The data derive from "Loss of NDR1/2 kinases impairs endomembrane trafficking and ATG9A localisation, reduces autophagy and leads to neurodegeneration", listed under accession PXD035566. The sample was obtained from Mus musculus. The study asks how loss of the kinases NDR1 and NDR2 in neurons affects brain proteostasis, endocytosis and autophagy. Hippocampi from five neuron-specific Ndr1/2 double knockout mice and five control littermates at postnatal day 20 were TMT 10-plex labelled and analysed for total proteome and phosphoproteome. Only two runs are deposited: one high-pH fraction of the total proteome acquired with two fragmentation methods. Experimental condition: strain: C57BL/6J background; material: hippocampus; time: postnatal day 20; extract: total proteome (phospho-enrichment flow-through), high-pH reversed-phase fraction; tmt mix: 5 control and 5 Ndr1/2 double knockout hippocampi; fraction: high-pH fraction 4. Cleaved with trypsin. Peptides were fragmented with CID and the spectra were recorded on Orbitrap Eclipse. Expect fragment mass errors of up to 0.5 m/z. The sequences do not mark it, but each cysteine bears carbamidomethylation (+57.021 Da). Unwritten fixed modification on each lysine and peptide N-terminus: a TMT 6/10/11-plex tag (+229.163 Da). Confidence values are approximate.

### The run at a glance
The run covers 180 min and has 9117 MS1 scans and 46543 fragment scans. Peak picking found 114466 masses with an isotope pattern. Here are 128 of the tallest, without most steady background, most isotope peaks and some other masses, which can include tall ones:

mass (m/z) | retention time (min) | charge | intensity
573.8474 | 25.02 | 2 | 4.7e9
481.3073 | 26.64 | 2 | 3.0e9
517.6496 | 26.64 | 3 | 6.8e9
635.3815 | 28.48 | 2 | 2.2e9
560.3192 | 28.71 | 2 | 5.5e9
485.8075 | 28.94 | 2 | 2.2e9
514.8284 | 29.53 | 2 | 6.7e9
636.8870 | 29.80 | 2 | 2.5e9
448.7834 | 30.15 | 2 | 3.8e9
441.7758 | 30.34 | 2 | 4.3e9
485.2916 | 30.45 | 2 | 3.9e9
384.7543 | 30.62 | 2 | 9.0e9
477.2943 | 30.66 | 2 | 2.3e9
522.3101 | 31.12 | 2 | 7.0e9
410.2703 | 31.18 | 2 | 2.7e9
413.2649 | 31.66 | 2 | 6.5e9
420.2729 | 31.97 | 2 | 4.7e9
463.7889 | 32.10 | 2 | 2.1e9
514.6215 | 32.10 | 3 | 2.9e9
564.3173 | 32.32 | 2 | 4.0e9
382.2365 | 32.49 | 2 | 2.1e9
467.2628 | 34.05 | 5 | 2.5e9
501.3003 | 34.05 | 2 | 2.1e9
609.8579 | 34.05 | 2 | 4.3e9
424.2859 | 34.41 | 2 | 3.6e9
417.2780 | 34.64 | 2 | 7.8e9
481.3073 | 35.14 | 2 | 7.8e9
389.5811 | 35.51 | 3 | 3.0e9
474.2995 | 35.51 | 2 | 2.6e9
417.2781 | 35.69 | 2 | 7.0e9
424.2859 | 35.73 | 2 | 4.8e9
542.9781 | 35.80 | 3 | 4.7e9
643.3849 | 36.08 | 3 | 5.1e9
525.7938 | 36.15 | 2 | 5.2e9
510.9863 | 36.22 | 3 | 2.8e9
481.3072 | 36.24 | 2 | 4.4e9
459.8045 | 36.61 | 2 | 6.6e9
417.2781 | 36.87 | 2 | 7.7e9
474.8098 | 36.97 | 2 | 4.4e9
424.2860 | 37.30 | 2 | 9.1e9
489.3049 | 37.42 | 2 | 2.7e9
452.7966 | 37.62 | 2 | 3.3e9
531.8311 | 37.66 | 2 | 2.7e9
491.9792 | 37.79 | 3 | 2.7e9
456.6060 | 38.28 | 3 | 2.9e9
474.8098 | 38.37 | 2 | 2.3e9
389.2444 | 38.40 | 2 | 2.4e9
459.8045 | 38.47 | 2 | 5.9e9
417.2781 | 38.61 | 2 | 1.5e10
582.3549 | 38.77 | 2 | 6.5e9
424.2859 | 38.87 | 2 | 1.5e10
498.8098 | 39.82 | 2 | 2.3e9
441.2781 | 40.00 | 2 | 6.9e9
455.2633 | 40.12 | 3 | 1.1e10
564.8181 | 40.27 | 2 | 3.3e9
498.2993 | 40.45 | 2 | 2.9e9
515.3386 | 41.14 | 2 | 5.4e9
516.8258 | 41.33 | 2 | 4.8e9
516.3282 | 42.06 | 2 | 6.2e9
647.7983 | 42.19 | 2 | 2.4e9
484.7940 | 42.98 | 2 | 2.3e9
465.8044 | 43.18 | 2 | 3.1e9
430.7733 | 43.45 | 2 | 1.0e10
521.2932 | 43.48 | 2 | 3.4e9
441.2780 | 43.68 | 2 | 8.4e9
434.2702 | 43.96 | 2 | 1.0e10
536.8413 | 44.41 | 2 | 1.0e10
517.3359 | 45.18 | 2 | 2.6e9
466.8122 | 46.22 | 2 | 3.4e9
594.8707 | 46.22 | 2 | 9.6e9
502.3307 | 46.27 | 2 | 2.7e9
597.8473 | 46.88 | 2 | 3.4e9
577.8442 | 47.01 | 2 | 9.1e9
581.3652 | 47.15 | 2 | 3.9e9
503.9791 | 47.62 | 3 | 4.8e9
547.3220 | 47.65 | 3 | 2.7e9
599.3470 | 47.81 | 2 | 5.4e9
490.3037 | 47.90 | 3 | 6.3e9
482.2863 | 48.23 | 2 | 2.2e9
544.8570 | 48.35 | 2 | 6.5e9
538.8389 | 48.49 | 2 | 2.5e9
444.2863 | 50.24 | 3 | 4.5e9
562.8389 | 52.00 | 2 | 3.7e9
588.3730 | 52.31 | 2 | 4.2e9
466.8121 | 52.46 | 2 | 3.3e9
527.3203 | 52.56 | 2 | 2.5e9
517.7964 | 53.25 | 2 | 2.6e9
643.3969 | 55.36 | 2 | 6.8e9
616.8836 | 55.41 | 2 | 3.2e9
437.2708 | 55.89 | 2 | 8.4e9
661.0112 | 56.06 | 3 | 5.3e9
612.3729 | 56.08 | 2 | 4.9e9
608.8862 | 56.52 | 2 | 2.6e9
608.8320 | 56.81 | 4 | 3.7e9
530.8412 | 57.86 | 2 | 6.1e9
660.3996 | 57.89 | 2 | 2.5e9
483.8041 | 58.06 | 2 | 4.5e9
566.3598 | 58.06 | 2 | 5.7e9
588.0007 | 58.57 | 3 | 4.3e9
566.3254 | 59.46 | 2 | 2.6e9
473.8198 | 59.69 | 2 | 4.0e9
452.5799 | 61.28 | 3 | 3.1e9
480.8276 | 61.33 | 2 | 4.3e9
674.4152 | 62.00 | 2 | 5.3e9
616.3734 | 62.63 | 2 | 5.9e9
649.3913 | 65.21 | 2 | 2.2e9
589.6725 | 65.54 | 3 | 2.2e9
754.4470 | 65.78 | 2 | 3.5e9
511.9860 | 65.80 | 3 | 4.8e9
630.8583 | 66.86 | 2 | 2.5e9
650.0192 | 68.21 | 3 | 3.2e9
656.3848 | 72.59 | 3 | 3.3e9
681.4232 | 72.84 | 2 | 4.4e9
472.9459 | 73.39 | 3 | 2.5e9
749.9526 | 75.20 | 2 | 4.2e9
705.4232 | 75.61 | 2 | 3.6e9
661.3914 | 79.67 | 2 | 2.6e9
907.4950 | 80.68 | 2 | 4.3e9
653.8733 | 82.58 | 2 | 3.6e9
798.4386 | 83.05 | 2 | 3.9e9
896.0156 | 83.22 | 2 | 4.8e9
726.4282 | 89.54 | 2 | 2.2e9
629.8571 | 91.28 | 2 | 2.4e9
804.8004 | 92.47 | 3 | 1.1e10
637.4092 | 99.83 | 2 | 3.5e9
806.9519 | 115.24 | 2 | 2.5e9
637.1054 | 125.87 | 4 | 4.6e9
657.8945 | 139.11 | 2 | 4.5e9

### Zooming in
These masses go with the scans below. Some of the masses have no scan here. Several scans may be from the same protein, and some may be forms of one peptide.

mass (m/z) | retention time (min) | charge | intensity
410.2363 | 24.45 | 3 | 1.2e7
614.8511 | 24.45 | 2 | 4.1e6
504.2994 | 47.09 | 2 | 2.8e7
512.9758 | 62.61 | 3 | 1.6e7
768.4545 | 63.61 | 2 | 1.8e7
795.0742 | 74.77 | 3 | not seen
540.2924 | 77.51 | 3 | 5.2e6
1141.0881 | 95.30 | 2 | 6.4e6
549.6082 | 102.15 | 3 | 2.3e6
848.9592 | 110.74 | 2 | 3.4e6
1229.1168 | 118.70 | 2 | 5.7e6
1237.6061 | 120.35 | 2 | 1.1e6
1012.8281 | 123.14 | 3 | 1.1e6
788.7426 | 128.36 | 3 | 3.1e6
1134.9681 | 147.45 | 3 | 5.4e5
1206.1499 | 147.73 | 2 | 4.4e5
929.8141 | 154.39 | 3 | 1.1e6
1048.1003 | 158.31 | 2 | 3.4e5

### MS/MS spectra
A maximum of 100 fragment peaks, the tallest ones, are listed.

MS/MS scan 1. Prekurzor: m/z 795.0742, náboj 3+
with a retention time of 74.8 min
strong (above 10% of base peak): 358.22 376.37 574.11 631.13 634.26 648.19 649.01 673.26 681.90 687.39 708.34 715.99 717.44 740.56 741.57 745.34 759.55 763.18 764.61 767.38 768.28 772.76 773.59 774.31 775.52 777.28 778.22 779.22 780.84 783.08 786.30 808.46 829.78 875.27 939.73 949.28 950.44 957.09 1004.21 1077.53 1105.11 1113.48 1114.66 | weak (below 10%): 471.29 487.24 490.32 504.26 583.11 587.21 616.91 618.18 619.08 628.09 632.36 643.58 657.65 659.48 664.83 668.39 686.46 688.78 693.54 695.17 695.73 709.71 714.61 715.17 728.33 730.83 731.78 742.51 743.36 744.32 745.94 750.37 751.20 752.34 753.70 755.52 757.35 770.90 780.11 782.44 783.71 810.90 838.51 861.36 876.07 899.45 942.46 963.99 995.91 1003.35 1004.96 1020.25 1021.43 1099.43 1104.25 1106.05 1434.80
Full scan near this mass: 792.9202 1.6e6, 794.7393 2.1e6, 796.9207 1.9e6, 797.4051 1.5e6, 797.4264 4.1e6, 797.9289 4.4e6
Assigned peaks:
* 376.37 = y1
* 634.26 = y3
* 763.18 = y4
* 949.28 = y5
* 1020.25 = y6
* 618.18 = y8^2+
* 777.28 = y12^2+
* 715.17 = b4
* 574.11 = b9^2+
* 631.13 = b10^2+
* 681.90 = b11^2+
* 717.44 = b12^2+
* 875.27 = b14^2+
* 939.73 = b15^2+
* 1004.21 = b16^2+
* 487.24 = y2-H2O
* 745.34 = y4-H2O
* 1003.35 = y6-NH3
* 708.34 = b12-H2O^2+
* 358.22 = b4^2+ or y1-H2O
* 950.44 = y5 iso1
Best candidate: TIRDNFGGGNTAWEEEK as its M+1 isotope - 99%
From: Protein disulfide isomerase Creld1 (Creld1, Q91XD7)

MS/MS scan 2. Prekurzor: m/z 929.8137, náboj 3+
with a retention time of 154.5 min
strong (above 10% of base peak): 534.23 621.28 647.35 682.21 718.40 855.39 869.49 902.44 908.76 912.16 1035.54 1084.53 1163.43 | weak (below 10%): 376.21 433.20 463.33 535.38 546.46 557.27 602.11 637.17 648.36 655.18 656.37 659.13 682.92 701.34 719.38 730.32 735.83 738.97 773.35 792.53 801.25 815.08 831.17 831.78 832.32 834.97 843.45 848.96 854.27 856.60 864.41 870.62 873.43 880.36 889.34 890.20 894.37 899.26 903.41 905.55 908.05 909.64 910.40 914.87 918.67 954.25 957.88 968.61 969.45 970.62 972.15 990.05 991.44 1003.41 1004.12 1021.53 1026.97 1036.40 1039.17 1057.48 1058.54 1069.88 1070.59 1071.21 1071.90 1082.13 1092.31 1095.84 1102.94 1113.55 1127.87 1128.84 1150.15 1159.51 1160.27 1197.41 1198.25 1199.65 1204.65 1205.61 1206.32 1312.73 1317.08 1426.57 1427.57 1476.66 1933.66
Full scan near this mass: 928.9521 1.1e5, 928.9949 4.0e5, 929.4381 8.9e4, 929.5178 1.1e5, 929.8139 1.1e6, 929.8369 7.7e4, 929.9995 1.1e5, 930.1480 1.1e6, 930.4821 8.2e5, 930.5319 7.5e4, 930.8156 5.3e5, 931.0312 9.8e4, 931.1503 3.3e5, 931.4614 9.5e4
Assigned peaks:
* 376.21 = y1
* 463.33 = y2
* 534.23 = y3
* 647.35 = y4
* 855.39 = y6
* 968.61 = y7
* 1084.53 = y17^2+
* 621.28 = b3
* 991.44 = b6
* 682.21 = b9^2+
* 1476.66 = b10
* 738.97 = b10^2+
* 1071.21 = b16^2+
* 1127.87 = b17^2+
* 1163.43 = b18^2+
* 718.40 = y5 or b4
* 1035.54 = b15^2+ or y16^2+
* 648.36 = y4 iso1
* 969.45 = y7 iso1
Best candidate: M(ox)EDPICENEILETLHAIASK - 99%
From: Glycine dehydrogenase (decarboxylating), mitochondrial (Gldc, Q91W43)

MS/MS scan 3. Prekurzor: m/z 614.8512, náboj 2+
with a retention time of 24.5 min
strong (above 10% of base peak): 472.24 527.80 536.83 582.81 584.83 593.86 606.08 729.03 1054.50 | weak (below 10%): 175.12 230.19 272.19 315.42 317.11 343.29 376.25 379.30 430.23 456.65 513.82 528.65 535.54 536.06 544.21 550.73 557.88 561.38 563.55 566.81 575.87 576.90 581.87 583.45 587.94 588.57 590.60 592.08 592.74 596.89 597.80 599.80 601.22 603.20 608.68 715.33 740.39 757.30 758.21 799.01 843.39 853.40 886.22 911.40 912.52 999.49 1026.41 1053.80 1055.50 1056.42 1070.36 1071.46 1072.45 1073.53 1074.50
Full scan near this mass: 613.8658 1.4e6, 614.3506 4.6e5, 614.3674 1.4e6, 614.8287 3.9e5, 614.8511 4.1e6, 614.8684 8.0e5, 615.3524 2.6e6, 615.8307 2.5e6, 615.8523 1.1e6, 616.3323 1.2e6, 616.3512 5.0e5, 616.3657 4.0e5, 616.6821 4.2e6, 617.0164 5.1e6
Assigned peaks:
* 175.12 = y1
* 472.24 = y4
* 886.22 = y9
* 757.30 = b6
* 1054.50 = b9
* 527.80 = b9^2+
* 606.08 = precursor-H2O^2+
* 758.21 = b6 iso1
* 1055.50 = b9 iso1
Best candidate: LSGGGRPAER - 95%
From: Numb-like protein (Numbl, O08919)

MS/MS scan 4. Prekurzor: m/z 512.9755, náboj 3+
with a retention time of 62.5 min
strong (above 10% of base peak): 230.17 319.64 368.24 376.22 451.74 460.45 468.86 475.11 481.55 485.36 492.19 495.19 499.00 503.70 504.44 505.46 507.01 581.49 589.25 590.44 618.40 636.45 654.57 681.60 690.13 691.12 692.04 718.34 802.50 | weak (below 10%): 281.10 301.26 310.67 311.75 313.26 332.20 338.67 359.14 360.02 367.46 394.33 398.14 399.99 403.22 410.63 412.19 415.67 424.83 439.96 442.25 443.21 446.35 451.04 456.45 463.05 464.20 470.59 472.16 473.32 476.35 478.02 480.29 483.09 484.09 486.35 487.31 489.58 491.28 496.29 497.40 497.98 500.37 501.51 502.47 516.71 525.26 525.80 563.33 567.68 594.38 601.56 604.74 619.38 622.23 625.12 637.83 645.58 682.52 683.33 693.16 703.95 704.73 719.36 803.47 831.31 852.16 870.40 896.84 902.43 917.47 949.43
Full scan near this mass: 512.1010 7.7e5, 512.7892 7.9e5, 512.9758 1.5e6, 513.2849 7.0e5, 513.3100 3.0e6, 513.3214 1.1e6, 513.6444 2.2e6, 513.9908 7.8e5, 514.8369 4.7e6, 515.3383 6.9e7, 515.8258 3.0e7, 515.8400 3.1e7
Assigned peaks:
* 376.22 = y1
* 505.46 = y2
* 618.40 = y3
* 802.50 = y5
* 917.47 = y6
* 301.26 = b1
* 368.24 = b4^2+
* 424.83 = b5^2+
* 460.45 = b6^2+
* 581.49 = b8^2+
* 446.35 = b2-H2O
* 451.74 = b6-H2O^2+ or b6-NH3^2+
* 507.01 = precursor-H2O^3+
* 619.38 = y3 iso1
* 803.47 = y5 iso1
Best candidate: AYRDLALEK - 99%
From: Sphingosine-1-phosphate lyase 1 (Sgpl1, Q8R0X7)

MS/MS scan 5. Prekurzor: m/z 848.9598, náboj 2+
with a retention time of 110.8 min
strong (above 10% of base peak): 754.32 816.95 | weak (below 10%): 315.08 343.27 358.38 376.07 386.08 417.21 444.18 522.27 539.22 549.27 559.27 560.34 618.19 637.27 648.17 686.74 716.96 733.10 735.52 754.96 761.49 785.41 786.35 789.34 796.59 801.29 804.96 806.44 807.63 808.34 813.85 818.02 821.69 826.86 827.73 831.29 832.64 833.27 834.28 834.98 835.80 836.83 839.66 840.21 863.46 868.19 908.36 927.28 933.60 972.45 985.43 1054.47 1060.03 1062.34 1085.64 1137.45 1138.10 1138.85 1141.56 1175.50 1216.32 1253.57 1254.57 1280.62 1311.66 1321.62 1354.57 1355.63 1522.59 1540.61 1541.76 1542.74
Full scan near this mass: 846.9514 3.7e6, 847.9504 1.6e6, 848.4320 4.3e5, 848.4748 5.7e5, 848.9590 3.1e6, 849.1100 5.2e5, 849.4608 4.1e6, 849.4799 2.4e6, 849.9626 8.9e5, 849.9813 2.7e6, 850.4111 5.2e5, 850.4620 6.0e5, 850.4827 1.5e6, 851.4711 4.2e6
Assigned peaks:
* 522.27 = y4
* 863.46 = y7
* 1354.57 = y11
* 735.52 = b4
* 834.28 = b5
* 1175.50 = b8
* 1522.59 = b11
* 1355.63 = y11 iso1
Best candidate: ITYQVPEDFISR - 95%
From: GATOR1 complex protein NPRL2 (Nprl2, Q9WUE4)

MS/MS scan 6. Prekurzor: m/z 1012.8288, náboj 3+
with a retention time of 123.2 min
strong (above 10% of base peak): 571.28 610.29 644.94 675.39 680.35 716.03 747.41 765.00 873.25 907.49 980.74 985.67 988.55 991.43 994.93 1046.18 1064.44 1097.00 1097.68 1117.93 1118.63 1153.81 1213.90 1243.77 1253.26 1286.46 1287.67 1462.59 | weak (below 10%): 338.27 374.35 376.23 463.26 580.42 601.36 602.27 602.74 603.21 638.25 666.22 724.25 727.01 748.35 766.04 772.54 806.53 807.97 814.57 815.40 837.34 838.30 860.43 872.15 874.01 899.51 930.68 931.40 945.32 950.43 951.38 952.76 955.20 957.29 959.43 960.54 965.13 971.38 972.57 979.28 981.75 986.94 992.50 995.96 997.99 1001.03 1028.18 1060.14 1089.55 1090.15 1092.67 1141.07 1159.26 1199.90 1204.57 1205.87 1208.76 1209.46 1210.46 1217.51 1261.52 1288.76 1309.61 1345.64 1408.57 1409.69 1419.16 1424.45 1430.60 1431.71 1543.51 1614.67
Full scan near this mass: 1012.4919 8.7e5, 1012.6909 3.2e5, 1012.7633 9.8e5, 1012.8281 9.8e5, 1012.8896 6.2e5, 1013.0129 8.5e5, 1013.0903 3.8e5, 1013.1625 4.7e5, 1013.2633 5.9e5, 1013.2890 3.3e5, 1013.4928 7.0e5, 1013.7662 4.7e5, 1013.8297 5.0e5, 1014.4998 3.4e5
Assigned peaks:
* 376.23 = y1
* 463.26 = y2
* 610.29 = y3
* 747.41 = y4
* 860.43 = y5
* 814.57 = y11^2+
* 872.15 = y12^2+
* 724.25 = b4
* 837.34 = b5
* 950.43 = b6
* 1064.44 = b7
* 1408.57 = b10
* 1213.90 = y18^2+ or b18^2+
* 748.35 = y4 iso1
* 951.38 = b6 iso1
* 1409.69 = b10 iso1
Best candidate: EYSDLLNTQDM(ox)YNDDLIHFSK as its M+1 isotope - 85%
From: Amyloid-beta A4 precursor protein-binding family A member 1 (Apba1, B2RUJ5)

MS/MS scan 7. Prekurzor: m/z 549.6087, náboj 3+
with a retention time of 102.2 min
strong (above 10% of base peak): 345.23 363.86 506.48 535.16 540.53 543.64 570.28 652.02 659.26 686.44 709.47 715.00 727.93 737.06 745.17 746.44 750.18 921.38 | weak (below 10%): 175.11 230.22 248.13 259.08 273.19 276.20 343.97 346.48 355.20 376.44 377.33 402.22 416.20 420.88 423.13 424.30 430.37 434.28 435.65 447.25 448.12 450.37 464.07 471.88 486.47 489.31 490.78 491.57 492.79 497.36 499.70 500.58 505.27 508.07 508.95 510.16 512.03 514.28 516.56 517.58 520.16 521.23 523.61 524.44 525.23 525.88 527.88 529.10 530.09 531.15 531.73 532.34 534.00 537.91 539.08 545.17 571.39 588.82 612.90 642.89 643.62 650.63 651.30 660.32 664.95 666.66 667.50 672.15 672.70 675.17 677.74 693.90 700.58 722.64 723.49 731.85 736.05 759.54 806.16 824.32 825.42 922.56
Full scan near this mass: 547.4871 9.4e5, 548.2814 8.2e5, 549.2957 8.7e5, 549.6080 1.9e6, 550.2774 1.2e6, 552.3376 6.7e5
Assigned peaks:
* 175.11 = y1
* 423.13 = y3
* 570.28 = y4
* 363.86 = y5^2+
* 652.02 = y10^2+
* 345.23 = b1
* 416.20 = b2
* 545.17 = b3
* 659.26 = b4
* 921.38 = b6
* 686.44 = b9^2+
* 737.06 = b10^2+
* 727.93 = b10-H2O^2+
* 543.64 = precursor-H2O^3+
* 424.30 = y3 iso1
* 571.39 = y4 iso1
* 660.32 = b4 iso1
* 922.56 = b6 iso1
Best candidate: N(deam)AENFDRFFTR - 99%
From: Isoform Beta-II of Protein kinase C beta type (Prkcb, P68404-2)

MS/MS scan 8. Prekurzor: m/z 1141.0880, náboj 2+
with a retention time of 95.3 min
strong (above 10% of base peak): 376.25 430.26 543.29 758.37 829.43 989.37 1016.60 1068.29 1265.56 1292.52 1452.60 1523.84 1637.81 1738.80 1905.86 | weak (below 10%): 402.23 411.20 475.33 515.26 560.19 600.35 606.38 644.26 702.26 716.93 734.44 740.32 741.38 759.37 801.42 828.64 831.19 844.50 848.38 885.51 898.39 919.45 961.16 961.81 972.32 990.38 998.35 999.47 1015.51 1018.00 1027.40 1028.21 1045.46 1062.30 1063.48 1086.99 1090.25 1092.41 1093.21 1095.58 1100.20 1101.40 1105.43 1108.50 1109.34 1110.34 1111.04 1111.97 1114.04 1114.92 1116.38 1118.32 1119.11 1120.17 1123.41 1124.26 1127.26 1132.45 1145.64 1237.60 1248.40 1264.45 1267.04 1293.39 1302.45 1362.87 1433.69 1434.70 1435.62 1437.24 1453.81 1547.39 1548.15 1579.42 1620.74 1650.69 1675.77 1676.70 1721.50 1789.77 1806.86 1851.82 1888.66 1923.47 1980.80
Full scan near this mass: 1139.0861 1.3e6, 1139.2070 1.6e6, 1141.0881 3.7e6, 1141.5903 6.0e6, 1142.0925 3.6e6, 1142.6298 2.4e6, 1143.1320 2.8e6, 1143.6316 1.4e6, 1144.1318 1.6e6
Assigned peaks: -
Best candidate: unidentified

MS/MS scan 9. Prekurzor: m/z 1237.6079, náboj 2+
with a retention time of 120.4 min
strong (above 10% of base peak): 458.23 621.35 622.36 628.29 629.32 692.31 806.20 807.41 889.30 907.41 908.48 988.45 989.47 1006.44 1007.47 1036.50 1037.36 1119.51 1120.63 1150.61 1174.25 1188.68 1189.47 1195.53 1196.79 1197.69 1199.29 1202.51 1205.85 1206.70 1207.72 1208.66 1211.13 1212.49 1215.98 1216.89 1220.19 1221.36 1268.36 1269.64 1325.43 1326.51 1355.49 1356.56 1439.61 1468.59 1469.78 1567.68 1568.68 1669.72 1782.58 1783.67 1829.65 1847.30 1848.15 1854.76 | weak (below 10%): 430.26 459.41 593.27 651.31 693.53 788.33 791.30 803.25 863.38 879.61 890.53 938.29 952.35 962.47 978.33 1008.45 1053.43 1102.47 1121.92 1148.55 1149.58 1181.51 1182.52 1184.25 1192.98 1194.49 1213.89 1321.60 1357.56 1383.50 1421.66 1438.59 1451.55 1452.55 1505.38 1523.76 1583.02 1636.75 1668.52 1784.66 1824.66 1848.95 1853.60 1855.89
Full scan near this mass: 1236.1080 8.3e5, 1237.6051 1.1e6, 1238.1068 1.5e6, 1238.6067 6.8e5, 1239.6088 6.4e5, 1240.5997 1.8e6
Assigned peaks:
* 628.29 = y6
* 791.30 = y7
* 938.29 = y8
* 1197.69 = y11
* 1782.58 = y17
* 1853.60 = y18
* 458.23 = b2
* 621.35 = b3
* 692.31 = b4
* 1202.51 = b9-H2O
* 430.26 = a2
* 593.27 = a3
* 622.36 = b3 iso1
* 629.32 = y6 iso1
Best candidate: DLYAN(deam)NVLSGGTTM(ox)YPGIADR - 20% or DLYANN(deam)VLSGGTTM(ox)YPGIADR - 15%
The doubt is over which residue is modified.
From: Actin, aortic smooth muscle (Acta2, P62737) (or a close relative), if the peptide is right

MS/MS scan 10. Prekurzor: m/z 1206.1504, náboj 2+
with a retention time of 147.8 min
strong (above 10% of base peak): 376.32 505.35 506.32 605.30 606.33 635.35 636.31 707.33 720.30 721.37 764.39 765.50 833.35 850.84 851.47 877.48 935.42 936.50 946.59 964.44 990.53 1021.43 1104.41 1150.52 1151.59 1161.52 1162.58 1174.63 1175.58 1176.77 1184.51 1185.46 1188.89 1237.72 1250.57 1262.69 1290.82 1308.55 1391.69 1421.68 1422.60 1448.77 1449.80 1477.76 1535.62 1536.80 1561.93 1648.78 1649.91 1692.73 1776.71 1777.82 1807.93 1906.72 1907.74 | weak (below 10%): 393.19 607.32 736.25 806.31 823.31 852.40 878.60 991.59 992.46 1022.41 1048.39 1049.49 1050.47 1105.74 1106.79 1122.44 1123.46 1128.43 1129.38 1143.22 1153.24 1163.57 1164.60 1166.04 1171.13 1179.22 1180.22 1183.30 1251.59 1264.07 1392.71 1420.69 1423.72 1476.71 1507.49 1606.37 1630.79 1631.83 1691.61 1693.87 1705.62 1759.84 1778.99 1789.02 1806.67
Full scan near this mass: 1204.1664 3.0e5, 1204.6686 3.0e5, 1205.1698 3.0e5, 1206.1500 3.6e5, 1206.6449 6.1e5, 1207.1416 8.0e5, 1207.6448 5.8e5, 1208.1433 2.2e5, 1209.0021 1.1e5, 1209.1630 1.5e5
Assigned peaks:
* 376.32 = y1
* 505.35 = y2
* 806.31 = y5
* 935.42 = y6
* 1250.57 = y9
* 1420.69 = y11
* 605.30 = b3
* 720.30 = b4
* 1048.39 = b8
* 1161.52 = b9
* 1476.71 = b12
* 1789.02 = y15-H2O
* 721.37 = b4 iso1
* 1251.59 = y9 iso1
Best candidate: LFDDGTLGISLDETVTEK - 90%
From: Glycine dehydrogenase (decarboxylating), mitochondrial (Gldc, Q91W43)

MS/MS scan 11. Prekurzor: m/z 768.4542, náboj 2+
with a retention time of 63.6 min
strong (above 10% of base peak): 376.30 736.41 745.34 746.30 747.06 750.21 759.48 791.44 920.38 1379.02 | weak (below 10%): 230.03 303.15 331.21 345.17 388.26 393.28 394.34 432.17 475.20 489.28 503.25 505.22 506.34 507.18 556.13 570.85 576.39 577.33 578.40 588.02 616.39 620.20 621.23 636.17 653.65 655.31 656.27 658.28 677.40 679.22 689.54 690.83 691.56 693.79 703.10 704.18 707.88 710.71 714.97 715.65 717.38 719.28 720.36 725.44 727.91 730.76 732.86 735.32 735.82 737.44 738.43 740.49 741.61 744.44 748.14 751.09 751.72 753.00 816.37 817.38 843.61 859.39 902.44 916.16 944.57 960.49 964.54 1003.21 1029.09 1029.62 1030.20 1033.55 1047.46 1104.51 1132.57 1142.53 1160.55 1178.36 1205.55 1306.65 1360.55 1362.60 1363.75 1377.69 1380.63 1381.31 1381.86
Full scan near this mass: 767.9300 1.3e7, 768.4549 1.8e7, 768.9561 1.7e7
Assigned peaks:
* 376.30 = y1
* 489.28 = y2
* 576.39 = y3
* 677.40 = y4
* 791.44 = y5
* 920.38 = y6
* 1033.55 = y7
* 1104.51 = y8
* 1205.55 = y9
* 331.21 = b1
* 432.17 = b2
* 503.25 = b3
* 616.39 = b4
* 745.34 = b5
* 859.39 = b6
* 960.49 = b7
* 1047.46 = b8
* 1160.55 = b9
* 1142.53 = b9-H2O
* 759.48 = precursor-H2O^2+
* 577.33 = y3 iso1
Best candidate: TTALENTSIK - 99%
From: Microtubule-associated serine/threonine-protein kinase 3 (Mast3, Q3U214)

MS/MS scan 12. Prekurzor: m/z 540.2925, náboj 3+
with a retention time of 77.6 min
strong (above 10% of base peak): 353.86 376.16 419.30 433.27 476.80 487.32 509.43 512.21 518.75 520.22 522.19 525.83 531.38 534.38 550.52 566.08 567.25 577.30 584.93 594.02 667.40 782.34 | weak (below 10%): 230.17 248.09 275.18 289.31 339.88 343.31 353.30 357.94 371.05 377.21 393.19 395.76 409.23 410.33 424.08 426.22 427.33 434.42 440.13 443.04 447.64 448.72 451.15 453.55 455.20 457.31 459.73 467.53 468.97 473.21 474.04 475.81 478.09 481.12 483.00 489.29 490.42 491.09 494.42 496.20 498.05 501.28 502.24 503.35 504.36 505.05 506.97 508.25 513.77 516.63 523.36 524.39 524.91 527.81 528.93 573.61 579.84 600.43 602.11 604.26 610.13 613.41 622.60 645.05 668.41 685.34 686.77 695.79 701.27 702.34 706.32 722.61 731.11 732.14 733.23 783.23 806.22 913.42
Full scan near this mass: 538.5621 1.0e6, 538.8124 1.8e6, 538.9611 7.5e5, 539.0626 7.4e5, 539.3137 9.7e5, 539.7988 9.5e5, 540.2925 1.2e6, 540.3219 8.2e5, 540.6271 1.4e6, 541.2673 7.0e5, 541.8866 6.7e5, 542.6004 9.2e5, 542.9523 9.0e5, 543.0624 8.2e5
Assigned peaks:
* 376.16 = y1
* 433.27 = y2
* 520.22 = y3
* 667.40 = y4
* 782.34 = y5
* 913.42 = y6
* 522.19 = y7^2+
* 577.30 = b3
* 289.31 = b3^2+
* 706.32 = b4
* 353.86 = b4^2+
* 419.30 = b5^2+
* 476.80 = b6^2+
* 550.52 = b7^2+
* 594.02 = b8^2+
* 584.93 = b8-H2O^2+
* 613.41 = b9-H2O^2+
* 534.38 = precursor-H2O^3+
* 434.42 = y2 iso1
* 668.41 = y4 iso1
* 783.23 = y5 iso1
Best candidate: LPHEMDFSGK - 99%
From: Glycine dehydrogenase (decarboxylating), mitochondrial (Gldc, Q91W43)

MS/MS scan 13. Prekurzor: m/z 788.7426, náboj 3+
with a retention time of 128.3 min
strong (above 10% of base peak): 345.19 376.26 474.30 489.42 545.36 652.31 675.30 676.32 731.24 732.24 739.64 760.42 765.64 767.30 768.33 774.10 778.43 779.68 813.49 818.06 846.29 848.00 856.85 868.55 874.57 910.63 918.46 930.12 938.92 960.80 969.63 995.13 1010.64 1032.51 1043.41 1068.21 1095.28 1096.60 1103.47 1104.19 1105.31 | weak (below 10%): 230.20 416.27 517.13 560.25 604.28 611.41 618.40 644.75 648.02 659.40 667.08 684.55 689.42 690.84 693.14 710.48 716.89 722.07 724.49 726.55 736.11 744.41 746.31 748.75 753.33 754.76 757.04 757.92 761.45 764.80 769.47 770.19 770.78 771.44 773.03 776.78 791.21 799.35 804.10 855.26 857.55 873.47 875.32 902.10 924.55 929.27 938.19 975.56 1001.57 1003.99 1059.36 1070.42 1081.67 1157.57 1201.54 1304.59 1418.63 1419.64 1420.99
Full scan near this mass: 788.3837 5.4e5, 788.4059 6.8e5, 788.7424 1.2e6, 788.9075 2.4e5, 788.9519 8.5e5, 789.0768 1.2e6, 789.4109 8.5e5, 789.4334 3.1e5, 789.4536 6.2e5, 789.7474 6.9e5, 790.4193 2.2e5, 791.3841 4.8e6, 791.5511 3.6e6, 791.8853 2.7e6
Assigned peaks:
* 376.26 = y1
* 489.42 = y2
* 739.64 = y4
* 868.55 = y5
* 969.63 = y6
* 1157.57 = y8
* 910.63 = y13^2+
* 1010.64 = y15^2+
* 345.19 = b1
* 416.27 = b2
* 545.36 = b3
* 474.30 = b6^2+
* 604.28 = b8^2+
* 648.02 = b9^2+
* 813.49 = b12^2+
* 856.85 = b13^2+
* 938.92 = b14^2+
* 995.13 = b15^2+
* 689.42 = b10-H2O^2+
* 848.00 = b13-H2O^2+
Best candidate: DAEMDRIFSTTESYLK - 99%
From: Nuclear cap-binding protein subunit 1 (Ncbp1, Q3UYV9)

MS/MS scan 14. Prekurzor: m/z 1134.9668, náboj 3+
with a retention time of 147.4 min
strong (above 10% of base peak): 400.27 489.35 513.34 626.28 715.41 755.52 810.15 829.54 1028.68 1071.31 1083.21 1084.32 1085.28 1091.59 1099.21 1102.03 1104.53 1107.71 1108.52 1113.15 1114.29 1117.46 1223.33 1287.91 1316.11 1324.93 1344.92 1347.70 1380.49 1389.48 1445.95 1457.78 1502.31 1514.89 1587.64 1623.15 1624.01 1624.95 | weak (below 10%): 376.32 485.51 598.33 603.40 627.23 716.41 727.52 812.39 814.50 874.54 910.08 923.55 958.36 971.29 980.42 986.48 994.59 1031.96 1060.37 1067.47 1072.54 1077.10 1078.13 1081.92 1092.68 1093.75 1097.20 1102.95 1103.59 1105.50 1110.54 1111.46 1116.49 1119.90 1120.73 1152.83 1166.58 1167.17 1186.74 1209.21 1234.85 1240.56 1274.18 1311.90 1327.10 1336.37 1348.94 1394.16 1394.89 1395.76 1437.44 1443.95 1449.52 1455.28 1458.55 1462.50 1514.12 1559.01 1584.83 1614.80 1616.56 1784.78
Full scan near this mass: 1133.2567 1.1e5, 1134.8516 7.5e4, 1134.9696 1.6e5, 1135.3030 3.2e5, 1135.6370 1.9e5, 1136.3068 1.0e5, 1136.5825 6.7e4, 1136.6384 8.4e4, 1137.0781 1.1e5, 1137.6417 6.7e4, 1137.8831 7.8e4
Assigned peaks:
* 376.32 = y1
* 489.35 = y2
* 715.41 = y4
* 829.54 = y5
* 958.36 = y6
* 1234.85 = y8
* 1347.70 = y9
* 810.15 = y11^2+
* 874.54 = y12^2+
* 910.08 = y13^2+
* 1104.53 = y16^2+
* 1240.56 = y19^2+
* 1324.93 = y21^2+
* 1389.48 = y22^2+
* 1445.95 = y23^2+
* 1502.31 = y24^2+
* 1559.01 = y25^2+
* 400.27 = b2
* 513.34 = b3
* 626.28 = b4
* 755.52 = b5
* 923.55 = b7
* 994.59 = b8
* 1108.52 = b9
* 1584.83 = b13
* 1784.78 = b15
* 971.29 = b16^2+
* 1028.68 = b17^2+
* 1166.58 = b19^2+
* 1223.33 = b20^2+
* 1287.91 = b21^2+
* 1344.92 = b22^2+
* 1457.78 = b24^2+
* 1514.12 = b25^2+
* 1091.59 = b9-NH3
* 627.23 = b4 iso1
* 716.41 = y4 iso1
* 1092.68 = b9-NH3 iso1
Best candidate: GLLIEPAANSYLLAERDLYLENPEIK - 99%
From: Protein-glutamine gamma-glutamyltransferase 2 (Tgm2, P21981)

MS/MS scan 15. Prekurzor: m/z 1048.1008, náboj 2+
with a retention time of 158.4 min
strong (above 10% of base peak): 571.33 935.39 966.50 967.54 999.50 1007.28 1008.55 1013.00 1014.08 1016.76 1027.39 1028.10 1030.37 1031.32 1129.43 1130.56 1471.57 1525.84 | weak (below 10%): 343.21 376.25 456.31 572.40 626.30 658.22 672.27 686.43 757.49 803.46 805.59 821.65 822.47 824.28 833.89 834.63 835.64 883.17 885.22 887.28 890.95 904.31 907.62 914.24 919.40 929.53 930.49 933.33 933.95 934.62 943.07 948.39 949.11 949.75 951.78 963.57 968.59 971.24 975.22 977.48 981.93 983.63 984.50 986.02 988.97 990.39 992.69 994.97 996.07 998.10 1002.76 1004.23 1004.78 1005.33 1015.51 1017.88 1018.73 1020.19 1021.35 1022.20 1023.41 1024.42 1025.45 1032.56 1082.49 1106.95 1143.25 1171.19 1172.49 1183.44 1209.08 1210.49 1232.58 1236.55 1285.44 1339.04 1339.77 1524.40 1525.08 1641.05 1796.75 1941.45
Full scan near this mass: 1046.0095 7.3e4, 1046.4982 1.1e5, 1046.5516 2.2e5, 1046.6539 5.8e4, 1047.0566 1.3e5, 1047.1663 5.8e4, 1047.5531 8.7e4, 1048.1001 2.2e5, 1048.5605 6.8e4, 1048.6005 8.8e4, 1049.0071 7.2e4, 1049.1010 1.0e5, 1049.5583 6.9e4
Assigned peaks:
* 966.50 = y10
* 343.21 = b1
* 456.31 = b2
* 571.33 = b3
* 658.22 = b4
* 757.49 = b5
* 1129.43 = b8
Best candidate: LLDSVEQDPGALLLGAVR - 90%
From: Vacuolar fusion protein MON1 homolog B (Mon1b, Q8BMQ8)

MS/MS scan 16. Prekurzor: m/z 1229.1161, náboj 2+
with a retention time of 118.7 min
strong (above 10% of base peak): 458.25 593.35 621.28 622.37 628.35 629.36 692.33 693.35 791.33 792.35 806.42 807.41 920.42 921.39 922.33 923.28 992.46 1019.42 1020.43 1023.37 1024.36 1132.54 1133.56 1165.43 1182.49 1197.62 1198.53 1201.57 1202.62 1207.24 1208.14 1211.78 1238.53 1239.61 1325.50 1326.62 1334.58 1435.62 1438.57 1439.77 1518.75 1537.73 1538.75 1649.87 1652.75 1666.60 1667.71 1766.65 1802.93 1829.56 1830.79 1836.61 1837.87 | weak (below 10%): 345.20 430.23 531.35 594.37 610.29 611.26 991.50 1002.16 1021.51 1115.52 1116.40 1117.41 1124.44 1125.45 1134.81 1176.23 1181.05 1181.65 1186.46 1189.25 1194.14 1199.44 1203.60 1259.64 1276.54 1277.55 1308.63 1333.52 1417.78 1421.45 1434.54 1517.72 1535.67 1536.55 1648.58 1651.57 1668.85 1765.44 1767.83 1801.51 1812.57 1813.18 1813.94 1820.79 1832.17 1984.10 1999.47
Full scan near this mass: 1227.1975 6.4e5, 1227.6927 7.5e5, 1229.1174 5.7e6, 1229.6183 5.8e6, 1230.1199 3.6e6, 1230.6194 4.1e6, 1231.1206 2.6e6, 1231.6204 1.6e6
Assigned peaks:
* 531.35 = y5
* 628.35 = y6
* 791.33 = y7
* 922.33 = y8
* 1023.37 = y9
* 1124.44 = y10
* 1238.53 = y12
* 1325.50 = y13
* 1438.57 = y14
* 1537.73 = y15
* 345.20 = b1
* 458.25 = b2
* 621.28 = b3
* 692.33 = b4
* 806.42 = b5
* 920.42 = b6
* 1019.42 = b7
* 1132.54 = b8
* 1276.54 = b10
* 1333.52 = b11
* 1434.54 = b12
* 1535.67 = b13
* 610.29 = y6-H2O
* 611.26 = y6-NH3
* 1308.63 = y13-NH3
* 1115.52 = b8-NH3
* 1201.57 = b9-H2O
* 1202.62 = b9-NH3
* 1259.64 = b10-NH3
* 1417.78 = b12-NH3
* 1517.72 = b13-H2O
* 1518.75 = b13-NH3
* 430.23 = a2
* 593.35 = a3
* 991.50 = a7
* 622.37 = b3 iso1
* 629.36 = y6 iso1
* 693.35 = b4 iso1
* 792.35 = y7 iso1
* 807.41 = b5 iso1
* 921.39 = b6 iso1
* 923.28 = y8 iso1
* 1024.36 = y9 iso1
* 1116.40 = b8-NH3 iso1
* 1203.60 = b9-NH3 iso1
Best candidate: DLYANNVLSGGTTMYPGIADR - 99%
From: Actin, aortic smooth muscle (Acta2, P62737) (or a close relative)

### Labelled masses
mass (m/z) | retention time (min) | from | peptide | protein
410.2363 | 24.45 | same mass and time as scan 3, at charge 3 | LSGGGRPAER | Numbl
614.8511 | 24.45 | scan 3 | LSGGGRPAER | Numbl
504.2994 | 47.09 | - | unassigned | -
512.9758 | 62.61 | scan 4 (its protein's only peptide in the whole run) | AYRDLALEK | Sgpl1 (rests on one peptide)
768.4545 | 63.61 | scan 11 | TTALENTSIK | Mast3
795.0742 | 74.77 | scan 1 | TIRDNFGGGNTAWEEEK as its M+1 isotope | Creld1
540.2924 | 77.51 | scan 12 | LPHEMDFSGK | Gldc
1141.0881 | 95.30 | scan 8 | unassigned | -
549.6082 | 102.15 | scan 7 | N(deam)AENFDRFFTR | Prkcb
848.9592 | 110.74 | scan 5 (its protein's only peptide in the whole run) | ITYQVPEDFISR | Nprl2 (rests on one peptide)
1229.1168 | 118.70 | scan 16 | DLYANNVLSGGTTMYPGIADR | Acta2 (or a close relative)
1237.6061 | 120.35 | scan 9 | DLYAN(deam)NVLSGGTTM(ox)YPGIADR (only a guess) | Acta2 (or a close relative), if the peptide is right
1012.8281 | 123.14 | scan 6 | EYSDLLNTQDM(ox)YNDDLIHFSK as its M+1 isotope | Apba1
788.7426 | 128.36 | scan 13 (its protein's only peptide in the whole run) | DAEMDRIFSTTESYLK | Ncbp1 (rests on one peptide)
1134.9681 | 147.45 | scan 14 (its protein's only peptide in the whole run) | GLLIEPAANSYLLAERDLYLENPEIK | Tgm2 (rests on one peptide)
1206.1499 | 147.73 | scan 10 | LFDDGTLGISLDETVTEK | Gldc
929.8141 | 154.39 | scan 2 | M(ox)EDPICENEILETLHAIASK | Gldc
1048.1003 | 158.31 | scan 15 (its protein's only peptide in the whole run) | LLDSVEQDPGALLLGAVR | Mon1b (rests on one peptide)

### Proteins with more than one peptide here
- Scans 2, 10 and 12: 3 peptides of Glycine dehydrogenase (decarboxylating), mitochondrial (Gldc, Q91W43). These scans cover residues 112-131, 253-262 and 467-484 of its 1025 residues.